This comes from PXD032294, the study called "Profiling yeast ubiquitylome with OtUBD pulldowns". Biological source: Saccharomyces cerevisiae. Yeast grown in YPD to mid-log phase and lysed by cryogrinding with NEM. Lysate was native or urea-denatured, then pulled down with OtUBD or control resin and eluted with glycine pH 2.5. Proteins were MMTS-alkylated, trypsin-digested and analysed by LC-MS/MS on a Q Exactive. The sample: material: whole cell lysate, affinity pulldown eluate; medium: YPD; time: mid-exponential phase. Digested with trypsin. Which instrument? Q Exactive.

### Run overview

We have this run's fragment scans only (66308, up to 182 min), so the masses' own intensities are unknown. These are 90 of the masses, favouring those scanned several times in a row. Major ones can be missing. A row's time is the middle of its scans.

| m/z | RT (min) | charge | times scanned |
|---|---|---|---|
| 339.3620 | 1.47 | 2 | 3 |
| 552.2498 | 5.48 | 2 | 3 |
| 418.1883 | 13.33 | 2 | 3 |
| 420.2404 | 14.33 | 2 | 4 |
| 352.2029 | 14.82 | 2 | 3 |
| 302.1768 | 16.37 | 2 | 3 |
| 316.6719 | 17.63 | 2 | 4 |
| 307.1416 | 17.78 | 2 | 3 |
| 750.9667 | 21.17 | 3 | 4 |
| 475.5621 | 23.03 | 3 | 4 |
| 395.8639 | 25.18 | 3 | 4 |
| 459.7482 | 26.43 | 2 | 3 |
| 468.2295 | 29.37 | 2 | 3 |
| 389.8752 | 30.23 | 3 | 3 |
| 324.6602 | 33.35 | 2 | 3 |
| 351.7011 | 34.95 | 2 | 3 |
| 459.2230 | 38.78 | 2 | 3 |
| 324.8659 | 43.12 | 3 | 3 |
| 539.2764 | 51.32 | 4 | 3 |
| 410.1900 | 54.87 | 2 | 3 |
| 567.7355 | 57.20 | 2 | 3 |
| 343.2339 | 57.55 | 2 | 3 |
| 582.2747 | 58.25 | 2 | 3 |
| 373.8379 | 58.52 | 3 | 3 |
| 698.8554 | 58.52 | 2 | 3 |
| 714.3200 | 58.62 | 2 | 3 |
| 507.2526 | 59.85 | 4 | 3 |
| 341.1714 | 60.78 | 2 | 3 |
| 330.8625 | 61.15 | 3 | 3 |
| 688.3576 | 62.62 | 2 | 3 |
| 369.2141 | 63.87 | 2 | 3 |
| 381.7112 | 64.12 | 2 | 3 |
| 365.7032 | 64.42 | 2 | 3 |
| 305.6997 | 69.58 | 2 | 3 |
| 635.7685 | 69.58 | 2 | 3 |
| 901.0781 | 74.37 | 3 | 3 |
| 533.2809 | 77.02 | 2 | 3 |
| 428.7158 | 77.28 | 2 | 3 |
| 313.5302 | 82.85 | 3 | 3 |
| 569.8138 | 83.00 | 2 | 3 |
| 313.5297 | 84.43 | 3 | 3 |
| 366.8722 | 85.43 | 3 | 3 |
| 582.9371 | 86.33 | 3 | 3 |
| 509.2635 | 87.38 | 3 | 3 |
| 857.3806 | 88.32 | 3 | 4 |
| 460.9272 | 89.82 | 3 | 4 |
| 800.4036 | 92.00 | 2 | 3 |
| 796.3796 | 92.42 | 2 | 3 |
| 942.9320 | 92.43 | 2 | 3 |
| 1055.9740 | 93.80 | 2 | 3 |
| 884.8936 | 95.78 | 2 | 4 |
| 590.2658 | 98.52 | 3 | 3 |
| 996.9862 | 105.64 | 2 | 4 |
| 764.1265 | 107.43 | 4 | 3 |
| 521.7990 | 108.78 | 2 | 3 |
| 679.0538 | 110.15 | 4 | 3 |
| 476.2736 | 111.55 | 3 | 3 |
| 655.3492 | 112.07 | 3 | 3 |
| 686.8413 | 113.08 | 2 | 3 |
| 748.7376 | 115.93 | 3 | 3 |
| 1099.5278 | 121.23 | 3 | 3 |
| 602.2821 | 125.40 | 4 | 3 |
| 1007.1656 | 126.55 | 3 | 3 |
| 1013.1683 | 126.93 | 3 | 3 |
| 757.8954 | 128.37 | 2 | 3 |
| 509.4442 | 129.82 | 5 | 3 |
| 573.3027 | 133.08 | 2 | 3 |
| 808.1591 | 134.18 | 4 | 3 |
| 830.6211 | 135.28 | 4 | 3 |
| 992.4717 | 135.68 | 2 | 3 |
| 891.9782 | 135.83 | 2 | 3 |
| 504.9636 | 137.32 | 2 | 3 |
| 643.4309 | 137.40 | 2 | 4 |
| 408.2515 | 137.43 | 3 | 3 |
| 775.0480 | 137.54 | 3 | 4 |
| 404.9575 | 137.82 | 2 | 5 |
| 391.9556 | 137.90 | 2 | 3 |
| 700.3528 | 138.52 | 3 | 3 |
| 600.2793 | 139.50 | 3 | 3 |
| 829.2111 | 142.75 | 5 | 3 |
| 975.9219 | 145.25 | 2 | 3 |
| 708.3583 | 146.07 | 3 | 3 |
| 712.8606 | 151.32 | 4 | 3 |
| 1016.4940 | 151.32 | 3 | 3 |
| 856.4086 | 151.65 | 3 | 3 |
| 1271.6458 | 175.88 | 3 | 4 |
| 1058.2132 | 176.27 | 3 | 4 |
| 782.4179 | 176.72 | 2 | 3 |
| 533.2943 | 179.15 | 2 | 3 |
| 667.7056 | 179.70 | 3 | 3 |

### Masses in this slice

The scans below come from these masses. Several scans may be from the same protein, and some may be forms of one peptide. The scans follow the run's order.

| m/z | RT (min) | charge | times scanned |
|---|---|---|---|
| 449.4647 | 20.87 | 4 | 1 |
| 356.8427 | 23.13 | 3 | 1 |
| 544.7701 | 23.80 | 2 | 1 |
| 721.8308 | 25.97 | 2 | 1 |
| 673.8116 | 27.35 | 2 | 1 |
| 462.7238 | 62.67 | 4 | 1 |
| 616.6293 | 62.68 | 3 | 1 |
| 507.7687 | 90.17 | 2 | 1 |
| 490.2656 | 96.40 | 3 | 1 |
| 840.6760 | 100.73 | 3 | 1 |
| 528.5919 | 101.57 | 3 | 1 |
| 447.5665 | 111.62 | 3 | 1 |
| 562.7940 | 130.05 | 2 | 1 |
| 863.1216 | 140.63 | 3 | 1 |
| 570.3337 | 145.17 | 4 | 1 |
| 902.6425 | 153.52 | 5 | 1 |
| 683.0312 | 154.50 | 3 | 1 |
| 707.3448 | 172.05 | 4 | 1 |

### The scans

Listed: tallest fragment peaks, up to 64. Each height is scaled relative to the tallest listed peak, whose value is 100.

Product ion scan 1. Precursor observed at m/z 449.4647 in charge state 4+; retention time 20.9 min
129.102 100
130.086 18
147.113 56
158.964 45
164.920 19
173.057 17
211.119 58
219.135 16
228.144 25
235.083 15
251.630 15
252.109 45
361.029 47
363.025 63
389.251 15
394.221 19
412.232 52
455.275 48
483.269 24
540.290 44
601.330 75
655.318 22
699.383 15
Peaks accounted for: 147.113 -> y1; 389.251 -> y3; 601.330 -> y5; 228.144 -> b2; 412.232 -> b4; 483.269 -> b5; 540.290 -> b6; 655.318 -> b7; 129.102 -> y1-H2O; 130.086 -> y1-NH3; 211.119 -> b2-NH3; 394.221 -> b4-H2O; 455.275 -> a5; 173.057 -> int GD
Proposed peptide: ARPSAGDEDSAHPDKNK
Estimated confidence: firm
From: Protein STE12 (STE12, P13574)

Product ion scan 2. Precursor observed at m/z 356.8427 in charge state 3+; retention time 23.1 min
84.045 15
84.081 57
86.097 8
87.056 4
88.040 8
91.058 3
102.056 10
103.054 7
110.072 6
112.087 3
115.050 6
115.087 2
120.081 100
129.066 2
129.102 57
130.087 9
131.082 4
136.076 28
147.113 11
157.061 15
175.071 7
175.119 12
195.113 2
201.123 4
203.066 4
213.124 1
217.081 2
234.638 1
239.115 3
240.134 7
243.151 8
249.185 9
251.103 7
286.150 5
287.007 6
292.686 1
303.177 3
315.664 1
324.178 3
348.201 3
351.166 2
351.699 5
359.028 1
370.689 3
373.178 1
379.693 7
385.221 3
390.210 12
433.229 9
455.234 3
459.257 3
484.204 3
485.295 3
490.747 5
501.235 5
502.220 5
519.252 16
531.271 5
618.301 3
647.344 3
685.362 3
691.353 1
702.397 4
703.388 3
Peaks accounted for: 147.113 -> y1; 459.257 -> y4; 702.397 -> y6; 351.699 -> y6 2+; 433.229 -> y7 2+; 490.747 -> y8 2+; 203.066 -> b2; 129.102 -> y1-H2O; 130.087 -> y1-NH3; 685.362 -> y6-NH3; 175.071 -> a2; 84.081 -> imm K-NH3; 87.056 -> imm N; 88.040 -> imm D; 112.087 -> imm R-NH3; 136.076 -> imm Y
Proposed peptide: SDYSRPNTK as its M+1 isotope
Estimated confidence: good
From: Ribosome assembly factor MRT4 (MRT4, P33201)

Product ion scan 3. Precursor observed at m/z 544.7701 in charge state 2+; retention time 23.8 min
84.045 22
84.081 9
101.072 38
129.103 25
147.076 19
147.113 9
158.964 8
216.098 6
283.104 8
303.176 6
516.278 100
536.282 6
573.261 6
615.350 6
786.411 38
Peaks accounted for: 147.113 -> y1; 516.278 -> y5; 615.350 -> y6; 786.411 -> y8; 573.261 -> b6; 129.103 -> y1-H2O; 147.076 -> a2; 216.098 -> int SQ; 84.045 -> imm Q-NH3; 84.081 -> imm K-NH3; 101.072 -> imm Q
Proposed peptide: SSQGNVPTGNK
Estimated confidence: good
From: Protein STE12 (STE12, P13574)

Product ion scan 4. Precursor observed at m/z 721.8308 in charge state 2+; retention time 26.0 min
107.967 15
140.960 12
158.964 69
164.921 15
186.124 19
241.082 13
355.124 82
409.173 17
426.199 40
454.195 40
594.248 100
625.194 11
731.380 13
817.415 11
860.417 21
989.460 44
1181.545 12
Peaks accounted for: 731.380 -> y6; 860.417 -> y7; 989.460 -> y8; 241.082 -> b2; 355.124 -> b3; 454.195 -> b4; 426.199 -> a4
Proposed peptide: (-17.03)-QENVEENNNNKK
Estimated confidence: good
From: Ubiquitin carboxyl-terminal hydrolase 14 (UBP14, P38237)

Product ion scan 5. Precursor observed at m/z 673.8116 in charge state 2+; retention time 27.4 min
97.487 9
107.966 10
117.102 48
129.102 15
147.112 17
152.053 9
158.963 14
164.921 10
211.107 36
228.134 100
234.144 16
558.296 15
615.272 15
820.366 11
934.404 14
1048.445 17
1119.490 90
Peaks accounted for: 147.112 -> y1; 234.144 -> y2; 820.366 -> y7; 934.404 -> y8; 1048.445 -> y9; 1119.490 -> y10; 228.134 -> b2; 129.102 -> y1-H2O; 615.272 -> y11-H2O 2+; 211.107 -> b2-NH3
Proposed peptide: VQANNENDEVSK
Estimated confidence: firm
From: Protein STE12 (STE12, P13574)

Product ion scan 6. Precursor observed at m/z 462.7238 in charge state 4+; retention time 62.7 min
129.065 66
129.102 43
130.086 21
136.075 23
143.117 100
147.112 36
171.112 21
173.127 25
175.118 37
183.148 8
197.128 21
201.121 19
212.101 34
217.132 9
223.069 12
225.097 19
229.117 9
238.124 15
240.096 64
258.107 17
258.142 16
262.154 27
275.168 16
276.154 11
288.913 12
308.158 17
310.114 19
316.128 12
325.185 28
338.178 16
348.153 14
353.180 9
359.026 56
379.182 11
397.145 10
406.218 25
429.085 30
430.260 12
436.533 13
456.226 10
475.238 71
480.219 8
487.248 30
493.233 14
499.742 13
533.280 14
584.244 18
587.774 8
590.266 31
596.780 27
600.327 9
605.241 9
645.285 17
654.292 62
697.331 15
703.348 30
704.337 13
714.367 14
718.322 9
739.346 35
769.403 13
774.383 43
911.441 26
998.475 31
Peaks accounted for: 175.118 -> y1; 338.178 -> y2; 475.238 -> y3; 238.124 -> y3 2+; 590.266 -> y4; 703.348 -> y5; 774.383 -> y6; 911.441 -> y7; 456.226 -> y7 2+; 998.475 -> y8; 499.742 -> y8 2+; 379.182 -> y9 3+; 596.780 -> y10 2+; 654.292 -> y11 2+; 436.533 -> y11 3+; 739.346 -> y13 2+; 493.233 -> y13 3+; 258.107 -> b2; 587.774 -> y10-H2O 2+; 645.285 -> y11-H2O 2+; 240.096 -> b2-H2O; 353.180 -> b3-H2O; 143.117 -> int IG-CO; 171.112 -> int IG; 201.121 -> int ID-CO; 225.097 -> int HS; 229.117 -> int ID; 310.114 -> int DGH; 397.145 -> int DGHS; 136.075 -> imm Y
Proposed peptide: EQIGIDGHSHALDHYR
Estimated confidence: firm
From: Ubiquitin carboxyl-terminal hydrolase 14 (UBP14, P38237)

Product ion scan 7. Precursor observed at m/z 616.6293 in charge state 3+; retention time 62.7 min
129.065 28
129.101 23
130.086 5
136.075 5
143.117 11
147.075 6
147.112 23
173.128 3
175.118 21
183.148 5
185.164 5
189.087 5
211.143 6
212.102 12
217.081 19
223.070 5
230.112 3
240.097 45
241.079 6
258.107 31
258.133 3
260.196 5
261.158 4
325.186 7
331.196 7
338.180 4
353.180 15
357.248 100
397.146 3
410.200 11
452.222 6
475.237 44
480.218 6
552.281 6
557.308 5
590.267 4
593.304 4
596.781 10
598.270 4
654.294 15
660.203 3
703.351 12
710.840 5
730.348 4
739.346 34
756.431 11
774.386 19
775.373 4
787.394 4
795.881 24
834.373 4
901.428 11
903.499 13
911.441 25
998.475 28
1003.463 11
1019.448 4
The same neutral mass as scan 6, in a different charge state and at about the same time. Shared peaks include scan 6's y4, y5, y6, y7, y8, y10 2+, y11 2+ and y13 2+.
Peaks accounted for: 175.118 -> y1; 338.180 -> y2; 475.237 -> y3; 590.267 -> y4; 703.351 -> y5; 774.386 -> y6; 911.441 -> y7; 998.475 -> y8; 596.781 -> y10 2+; 654.294 -> y11 2+; 710.840 -> y12 2+; 739.346 -> y13 2+; 795.881 -> y14 2+; 258.107 -> b2; 730.348 -> y13-H2O 2+; 240.097 -> b2-H2O; 241.079 -> b2-NH3; 353.180 -> b3-H2O; 410.200 -> b4-H2O; 230.112 -> a2; 397.146 -> int DGHS; 136.075 -> imm Y
Proposed peptide: EQIGIDGHSHALDHYR
Estimated confidence: firm
From: Ubiquitin carboxyl-terminal hydrolase 14 (UBP14, P38237)

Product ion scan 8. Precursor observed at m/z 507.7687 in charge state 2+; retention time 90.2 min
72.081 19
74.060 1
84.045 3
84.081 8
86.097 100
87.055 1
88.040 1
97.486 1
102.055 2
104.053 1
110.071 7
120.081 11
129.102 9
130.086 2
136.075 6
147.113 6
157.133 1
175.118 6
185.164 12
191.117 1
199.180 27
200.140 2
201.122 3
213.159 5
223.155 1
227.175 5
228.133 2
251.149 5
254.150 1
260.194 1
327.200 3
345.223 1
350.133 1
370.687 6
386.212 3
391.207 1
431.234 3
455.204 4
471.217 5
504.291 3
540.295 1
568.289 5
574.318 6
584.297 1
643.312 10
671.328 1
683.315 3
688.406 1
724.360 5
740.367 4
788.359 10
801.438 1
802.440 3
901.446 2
Peaks accounted for: 471.217 -> y4; 584.297 -> y5; 788.359 -> y7; 901.446 -> y8; 227.175 -> b2; 431.234 -> b4; 88.040 -> y1-H2O; 724.360 -> y7-CH4SO; 199.180 -> a2; 223.155 -> int LH-CO; 251.149 -> int LH; 455.204 -> int GM(+15.99)LH; 86.097 -> imm L/I; 104.053 -> imm M; 110.071 -> imm H
Proposed peptide: IIGM(+15.99)LHLDS
Estimated confidence: good
From: Pumilio homology domain family member 4 (PUF4, P25339)

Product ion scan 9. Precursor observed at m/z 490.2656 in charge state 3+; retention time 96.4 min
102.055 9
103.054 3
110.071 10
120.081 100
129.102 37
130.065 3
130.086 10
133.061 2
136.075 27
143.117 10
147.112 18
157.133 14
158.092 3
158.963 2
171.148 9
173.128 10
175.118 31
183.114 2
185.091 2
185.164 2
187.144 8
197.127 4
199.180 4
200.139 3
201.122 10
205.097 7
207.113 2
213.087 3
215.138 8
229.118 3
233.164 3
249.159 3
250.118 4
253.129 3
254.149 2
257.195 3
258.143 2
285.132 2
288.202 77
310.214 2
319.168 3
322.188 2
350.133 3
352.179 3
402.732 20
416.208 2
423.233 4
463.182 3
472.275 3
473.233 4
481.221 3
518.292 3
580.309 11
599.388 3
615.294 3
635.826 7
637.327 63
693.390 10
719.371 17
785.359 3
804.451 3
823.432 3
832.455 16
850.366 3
Peaks accounted for: 175.118 -> y1; 288.202 -> y2; 637.327 -> y5; 319.168 -> y5 2+; 257.195 -> b2; 129.102 -> b2 2+; 719.371 -> b6; 832.455 -> b7; 158.092 -> y1-NH3; 473.233 -> y4-NH3; 201.122 -> int DL-CO; 229.118 -> int DL; 350.133 -> int FSD; 463.182 -> int FEEG; 102.055 -> imm E; 120.081 -> imm F
Proposed peptide: KKFEEGIFSDLR
Estimated confidence: good
From: Protein STE12 (STE12, P13574)

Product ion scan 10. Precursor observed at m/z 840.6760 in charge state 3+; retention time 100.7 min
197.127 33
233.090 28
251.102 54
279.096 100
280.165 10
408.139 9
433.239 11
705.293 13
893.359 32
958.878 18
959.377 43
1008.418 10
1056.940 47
Peaks accounted for: 433.239 -> y4; 893.359 -> y15 2+; 958.878 -> y16 2+; 1008.418 -> y17 2+; 1056.940 -> y18 2+; 279.096 -> b2; 408.139 -> b3; 251.102 -> a2; 197.127 -> int PV; 705.293 -> int PVMDFD
Proposed peptide: YDEPVMDFDESRPNENC(+45.99)TNAK
Estimated confidence: good
From: Protein STE12 (STE12, P13574)

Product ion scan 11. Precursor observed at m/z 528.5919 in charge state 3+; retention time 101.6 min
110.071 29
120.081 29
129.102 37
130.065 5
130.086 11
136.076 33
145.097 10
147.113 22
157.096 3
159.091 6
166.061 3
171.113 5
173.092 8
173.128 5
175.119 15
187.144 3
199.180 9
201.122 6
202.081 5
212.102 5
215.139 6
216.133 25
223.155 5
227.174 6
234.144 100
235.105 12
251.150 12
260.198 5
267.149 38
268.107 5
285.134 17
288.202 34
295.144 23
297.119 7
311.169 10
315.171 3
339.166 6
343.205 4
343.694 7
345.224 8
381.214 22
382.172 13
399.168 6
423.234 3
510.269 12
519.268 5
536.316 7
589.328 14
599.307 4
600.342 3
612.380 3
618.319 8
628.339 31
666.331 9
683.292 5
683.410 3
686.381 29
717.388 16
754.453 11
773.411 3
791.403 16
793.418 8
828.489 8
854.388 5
Peaks accounted for: 175.119 -> y1; 288.202 -> y2; 589.328 -> y5; 686.381 -> y6; 343.694 -> y6 2+; 773.411 -> y7; 285.134 -> b2; 683.292 -> b5; 399.168 -> int PWD; 110.071 -> imm H; 120.081 -> imm F; 159.091 -> imm W
Proposed peptide: FHPWDQSPSVDLR
Estimated confidence: firm
From: Protein MSS51, mitochondrial (MSS51, P32335)

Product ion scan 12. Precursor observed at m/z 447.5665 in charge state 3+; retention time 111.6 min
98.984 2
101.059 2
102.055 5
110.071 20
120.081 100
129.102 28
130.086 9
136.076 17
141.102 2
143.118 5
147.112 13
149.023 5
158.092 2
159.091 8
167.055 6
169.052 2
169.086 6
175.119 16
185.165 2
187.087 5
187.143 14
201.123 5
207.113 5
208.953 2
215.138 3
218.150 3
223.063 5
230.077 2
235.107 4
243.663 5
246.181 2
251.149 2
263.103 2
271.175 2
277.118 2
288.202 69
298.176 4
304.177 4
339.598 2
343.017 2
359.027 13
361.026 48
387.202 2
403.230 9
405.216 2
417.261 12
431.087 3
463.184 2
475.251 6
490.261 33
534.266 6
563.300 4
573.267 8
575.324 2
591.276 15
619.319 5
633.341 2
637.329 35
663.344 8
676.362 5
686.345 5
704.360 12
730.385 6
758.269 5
Against scan 9, this peptide measures about 128.10 Da lighter. The peaks in common include scan 9's y1, y2 and y5. Moved by the same mass: scan 9's b6 to 591.276 (b5 here), b7 to 704.360 (b6 here).
Peaks accounted for: 175.119 -> y1; 288.202 -> y2; 403.230 -> y3; 490.261 -> y4; 637.329 -> y5; 405.216 -> b3; 591.276 -> b5; 704.360 -> b6; 158.092 -> y1-NH3; 271.175 -> y2-NH3; 619.319 -> y5-H2O; 387.202 -> b3-H2O; 573.267 -> b5-H2O; 686.345 -> b6-H2O; 676.362 -> a6; 207.113 -> int FS-CO; 235.107 -> int FS; 277.118 -> int FE; 463.184 -> int FEEG; 102.055 -> imm E; 120.081 -> imm F
Proposed peptide: KFEEGIFSDLR
Estimated confidence: firm
From: Protein STE12 (STE12, P13574)

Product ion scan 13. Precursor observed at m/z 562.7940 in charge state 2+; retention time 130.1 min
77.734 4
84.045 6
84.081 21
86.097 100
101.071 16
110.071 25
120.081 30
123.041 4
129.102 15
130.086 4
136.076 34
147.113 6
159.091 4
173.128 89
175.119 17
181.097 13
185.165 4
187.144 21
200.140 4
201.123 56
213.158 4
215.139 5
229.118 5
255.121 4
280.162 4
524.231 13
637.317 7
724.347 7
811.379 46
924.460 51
Peaks accounted for: 175.119 -> y1; 524.231 -> y4; 637.317 -> y5; 724.347 -> y6; 811.379 -> y7; 924.460 -> y8; 201.123 -> b2; 173.128 -> a2; 185.165 -> int VI-CO; 213.158 -> int VI; 86.097 -> imm L/I
Proposed peptide: TVISSLSLC(+45.99)R
Estimated confidence: firm
From: Growth regulation protein (WHI2, P12611)

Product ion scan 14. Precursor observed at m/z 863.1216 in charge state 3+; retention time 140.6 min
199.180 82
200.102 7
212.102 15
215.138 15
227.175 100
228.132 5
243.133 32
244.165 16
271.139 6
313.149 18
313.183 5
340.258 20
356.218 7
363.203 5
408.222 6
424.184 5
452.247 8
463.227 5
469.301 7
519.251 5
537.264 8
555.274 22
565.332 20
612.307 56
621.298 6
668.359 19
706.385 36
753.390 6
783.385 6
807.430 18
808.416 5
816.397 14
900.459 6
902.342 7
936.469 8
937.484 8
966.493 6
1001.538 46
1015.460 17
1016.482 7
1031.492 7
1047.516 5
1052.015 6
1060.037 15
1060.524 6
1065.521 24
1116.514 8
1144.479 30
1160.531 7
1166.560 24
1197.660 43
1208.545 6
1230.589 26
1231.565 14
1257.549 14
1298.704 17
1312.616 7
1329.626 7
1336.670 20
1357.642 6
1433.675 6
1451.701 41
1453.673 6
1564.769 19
Peaks accounted for: 244.165 -> y2; 706.385 -> y6; 807.430 -> y7; 936.469 -> y8; 1065.521 -> y9; 1166.560 -> y10; 1336.670 -> y12; 1451.701 -> y13; 1564.769 -> y14; 1060.037 -> y19 2+; 227.175 -> b2; 340.258 -> b3; 469.301 -> b4; 228.132 -> y4-NH3 2+; 1047.516 -> y9-H2O; 1433.675 -> y13-H2O; 199.180 -> a2; 212.102 -> int PN; 215.138 -> int TL; 243.133 -> int IE; 313.149 -> int PNT; 356.218 -> int IIE; 463.227 -> int PHDL; 555.274 -> int PNTLE; 668.359 -> int PNTLEL
Proposed peptide: LIIEPNTLELN(+0.98)GLTEETPHDLPK
Estimated confidence: firm
From: Protein STE12 (STE12, P13574)

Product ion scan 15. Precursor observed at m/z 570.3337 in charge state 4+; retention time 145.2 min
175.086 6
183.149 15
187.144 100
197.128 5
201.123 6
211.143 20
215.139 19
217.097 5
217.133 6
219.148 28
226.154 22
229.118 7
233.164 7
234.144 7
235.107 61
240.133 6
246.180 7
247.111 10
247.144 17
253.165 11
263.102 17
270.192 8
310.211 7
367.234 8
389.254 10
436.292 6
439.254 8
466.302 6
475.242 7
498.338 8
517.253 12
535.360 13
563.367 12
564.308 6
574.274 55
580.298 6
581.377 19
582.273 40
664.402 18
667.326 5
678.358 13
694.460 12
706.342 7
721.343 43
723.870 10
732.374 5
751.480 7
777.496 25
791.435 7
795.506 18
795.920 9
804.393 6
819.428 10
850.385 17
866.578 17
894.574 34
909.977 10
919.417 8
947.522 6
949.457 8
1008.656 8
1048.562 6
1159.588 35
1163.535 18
Peaks accounted for: none
Proposed peptide: unassigned

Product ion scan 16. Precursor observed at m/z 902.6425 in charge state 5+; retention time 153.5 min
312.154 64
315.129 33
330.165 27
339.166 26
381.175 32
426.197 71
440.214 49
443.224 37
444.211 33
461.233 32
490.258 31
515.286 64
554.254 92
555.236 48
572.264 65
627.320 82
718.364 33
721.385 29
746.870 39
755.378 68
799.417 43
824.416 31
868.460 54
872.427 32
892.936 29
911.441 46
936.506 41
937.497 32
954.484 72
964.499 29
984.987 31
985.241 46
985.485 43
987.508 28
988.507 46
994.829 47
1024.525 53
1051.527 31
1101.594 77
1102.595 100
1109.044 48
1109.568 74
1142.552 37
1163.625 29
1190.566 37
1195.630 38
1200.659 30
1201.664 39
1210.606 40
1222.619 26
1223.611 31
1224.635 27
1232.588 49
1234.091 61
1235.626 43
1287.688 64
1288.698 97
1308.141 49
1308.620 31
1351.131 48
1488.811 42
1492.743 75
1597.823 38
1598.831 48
Peaks accounted for: 490.258 -> y4; 627.320 -> y5; 755.378 -> y6; 868.460 -> y7; 1224.635 -> y10; 1597.823 -> y13; 799.417 -> y13 2+; 964.499 -> y16 2+; 1051.527 -> y18 2+; 1109.044 -> y19 2+; 1190.566 -> y20 2+; 1234.091 -> y21 2+; 1351.131 -> y23 2+; 994.829 -> y26 3+; 330.165 -> b3; 444.211 -> b4; 572.264 -> b5; 312.154 -> b3-H2O; 426.197 -> b4-H2O; 554.254 -> b5-H2O; 555.236 -> b5-NH3; 440.214 -> int PVNE; 443.224 -> int SLNQ; 1598.831 -> y13 isotope
Proposed peptide: ESLNQPSTTKPVNEPALSFSYDSSSDKPLYDQLLQHLDSR as its M+2 isotope
Estimated confidence: tentative
Other candidates: ESLNQPSTTKPVN(+0.98)EPALSFSYDSSSDKPLYDQLLQHLDSR as its M+1 isotope, tentative
Deamidation and a 13C precursor both add about 1 Da.
From: Protein STE12 (STE12, P13574)

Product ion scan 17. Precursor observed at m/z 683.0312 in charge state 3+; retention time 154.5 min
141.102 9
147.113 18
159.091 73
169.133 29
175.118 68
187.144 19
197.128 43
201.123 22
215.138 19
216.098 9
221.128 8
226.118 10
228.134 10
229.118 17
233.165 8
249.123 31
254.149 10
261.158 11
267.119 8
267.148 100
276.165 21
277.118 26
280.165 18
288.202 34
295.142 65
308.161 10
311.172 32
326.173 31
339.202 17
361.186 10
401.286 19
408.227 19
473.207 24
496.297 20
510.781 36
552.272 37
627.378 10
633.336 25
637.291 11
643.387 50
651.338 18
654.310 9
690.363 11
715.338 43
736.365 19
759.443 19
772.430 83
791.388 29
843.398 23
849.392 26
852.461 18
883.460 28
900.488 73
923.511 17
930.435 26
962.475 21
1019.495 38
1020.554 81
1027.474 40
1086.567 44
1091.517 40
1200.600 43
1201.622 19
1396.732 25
Peaks accounted for: 175.118 -> y1; 288.202 -> y2; 401.286 -> y3; 643.387 -> y5; 772.430 -> y6; 900.488 -> y7; 1086.567 -> y8; 1200.600 -> y9; 1396.732 -> y11; 295.142 -> b2; 408.227 -> b3; 883.460 -> y7-NH3; 633.336 -> b6-H2O; 267.148 -> a2; 169.133 -> int PV-CO; 197.128 -> int PV; 233.165 -> int FL-CO; 261.158 -> int FL; 311.172 -> int PVN; 159.091 -> imm W
Proposed peptide: FFLATAPVNWQENQIIR
Estimated confidence: firm
From: Protein STE12 (STE12, P13574)

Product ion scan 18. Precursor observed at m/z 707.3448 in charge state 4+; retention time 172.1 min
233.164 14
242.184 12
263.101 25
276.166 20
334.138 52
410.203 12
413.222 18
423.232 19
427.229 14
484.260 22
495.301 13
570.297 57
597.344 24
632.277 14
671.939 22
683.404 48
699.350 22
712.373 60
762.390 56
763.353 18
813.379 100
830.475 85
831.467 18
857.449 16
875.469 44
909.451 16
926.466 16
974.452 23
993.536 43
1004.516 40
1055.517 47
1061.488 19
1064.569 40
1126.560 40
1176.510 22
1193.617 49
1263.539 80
Peaks accounted for: 413.222 -> y3; 484.260 -> y4; 597.344 -> y5; 712.373 -> y6; 974.452 -> y8; 1061.488 -> y9; 1176.510 -> y10; 1263.539 -> y11; 632.277 -> y11 2+; 242.184 -> b2; 857.449 -> b7; 1004.516 -> b8; 334.138 -> int FDA; 423.232 -> int IATH
Proposed peptide: LKPENFQFIFDAISDSC(+45.99)IDIATHR
Estimated confidence: good
From: Pumilio homology domain family member 4 (PUF4, P25339)

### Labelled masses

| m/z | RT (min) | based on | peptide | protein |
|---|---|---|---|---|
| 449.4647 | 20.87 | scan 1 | ARPSAGDEDSAHPDKNK | STE12 |
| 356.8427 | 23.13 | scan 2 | SDYSRPNTK as its M+1 isotope | MRT4 |
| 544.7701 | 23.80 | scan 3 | SSQGNVPTGNK | STE12 |
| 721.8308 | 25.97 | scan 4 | (-17.03)-QENVEENNNNKK | UBP14 |
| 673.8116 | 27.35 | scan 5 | VQANNENDEVSK | STE12 |
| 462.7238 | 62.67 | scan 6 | EQIGIDGHSHALDHYR | UBP14 |
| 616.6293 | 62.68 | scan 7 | EQIGIDGHSHALDHYR | UBP14 |
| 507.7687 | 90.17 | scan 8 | IIGM(+15.99)LHLDS | PUF4 |
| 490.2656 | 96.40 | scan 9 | KKFEEGIFSDLR | STE12 |
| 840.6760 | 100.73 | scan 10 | YDEPVMDFDESRPNENC(+45.99)TNAK | STE12 |
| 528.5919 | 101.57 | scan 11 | FHPWDQSPSVDLR | MSS51 |
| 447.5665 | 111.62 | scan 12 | KFEEGIFSDLR | STE12 |
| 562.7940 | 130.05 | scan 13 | TVISSLSLC(+45.99)R | WHI2 |
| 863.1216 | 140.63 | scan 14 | LIIEPNTLELN(+0.98)GLTEETPHDLPK | STE12 |
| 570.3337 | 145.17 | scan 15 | not assigned | - |
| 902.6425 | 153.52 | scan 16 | ESLNQPSTTKPVNEPALSFSYDSSSDKPLYDQLLQHLDSR as its M+2 isotope (uncertain) | STE12 |
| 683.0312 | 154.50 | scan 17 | FFLATAPVNWQENQIIR | STE12 |
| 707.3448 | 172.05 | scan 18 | LKPENFQFIFDAISDSC(+45.99)IDIATHR | PUF4 |

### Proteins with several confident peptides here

- Scans 1, 3, 5, 9, 10, 12, 14, 16 and 17: 9 peptides of Protein STE12 (STE12, P13574). These scans cover residues 16-27, 45-61, 107-118, 176-215, 273-295, 410-430, 590-600 and 632-648 of its 688 residues.
- Scans 4, 6 and 7: 2 peptides of Ubiquitin carboxyl-terminal hydrolase 14 (UBP14, P38237). These scans cover residues 86-97 and 215-230 of its 781 residues.
- Scans 8 and 18: 2 peptides of Pumilio homology domain family member 4 (PUF4, P25339). These scans cover residues 697-720 and 880-888 of its 888 residues.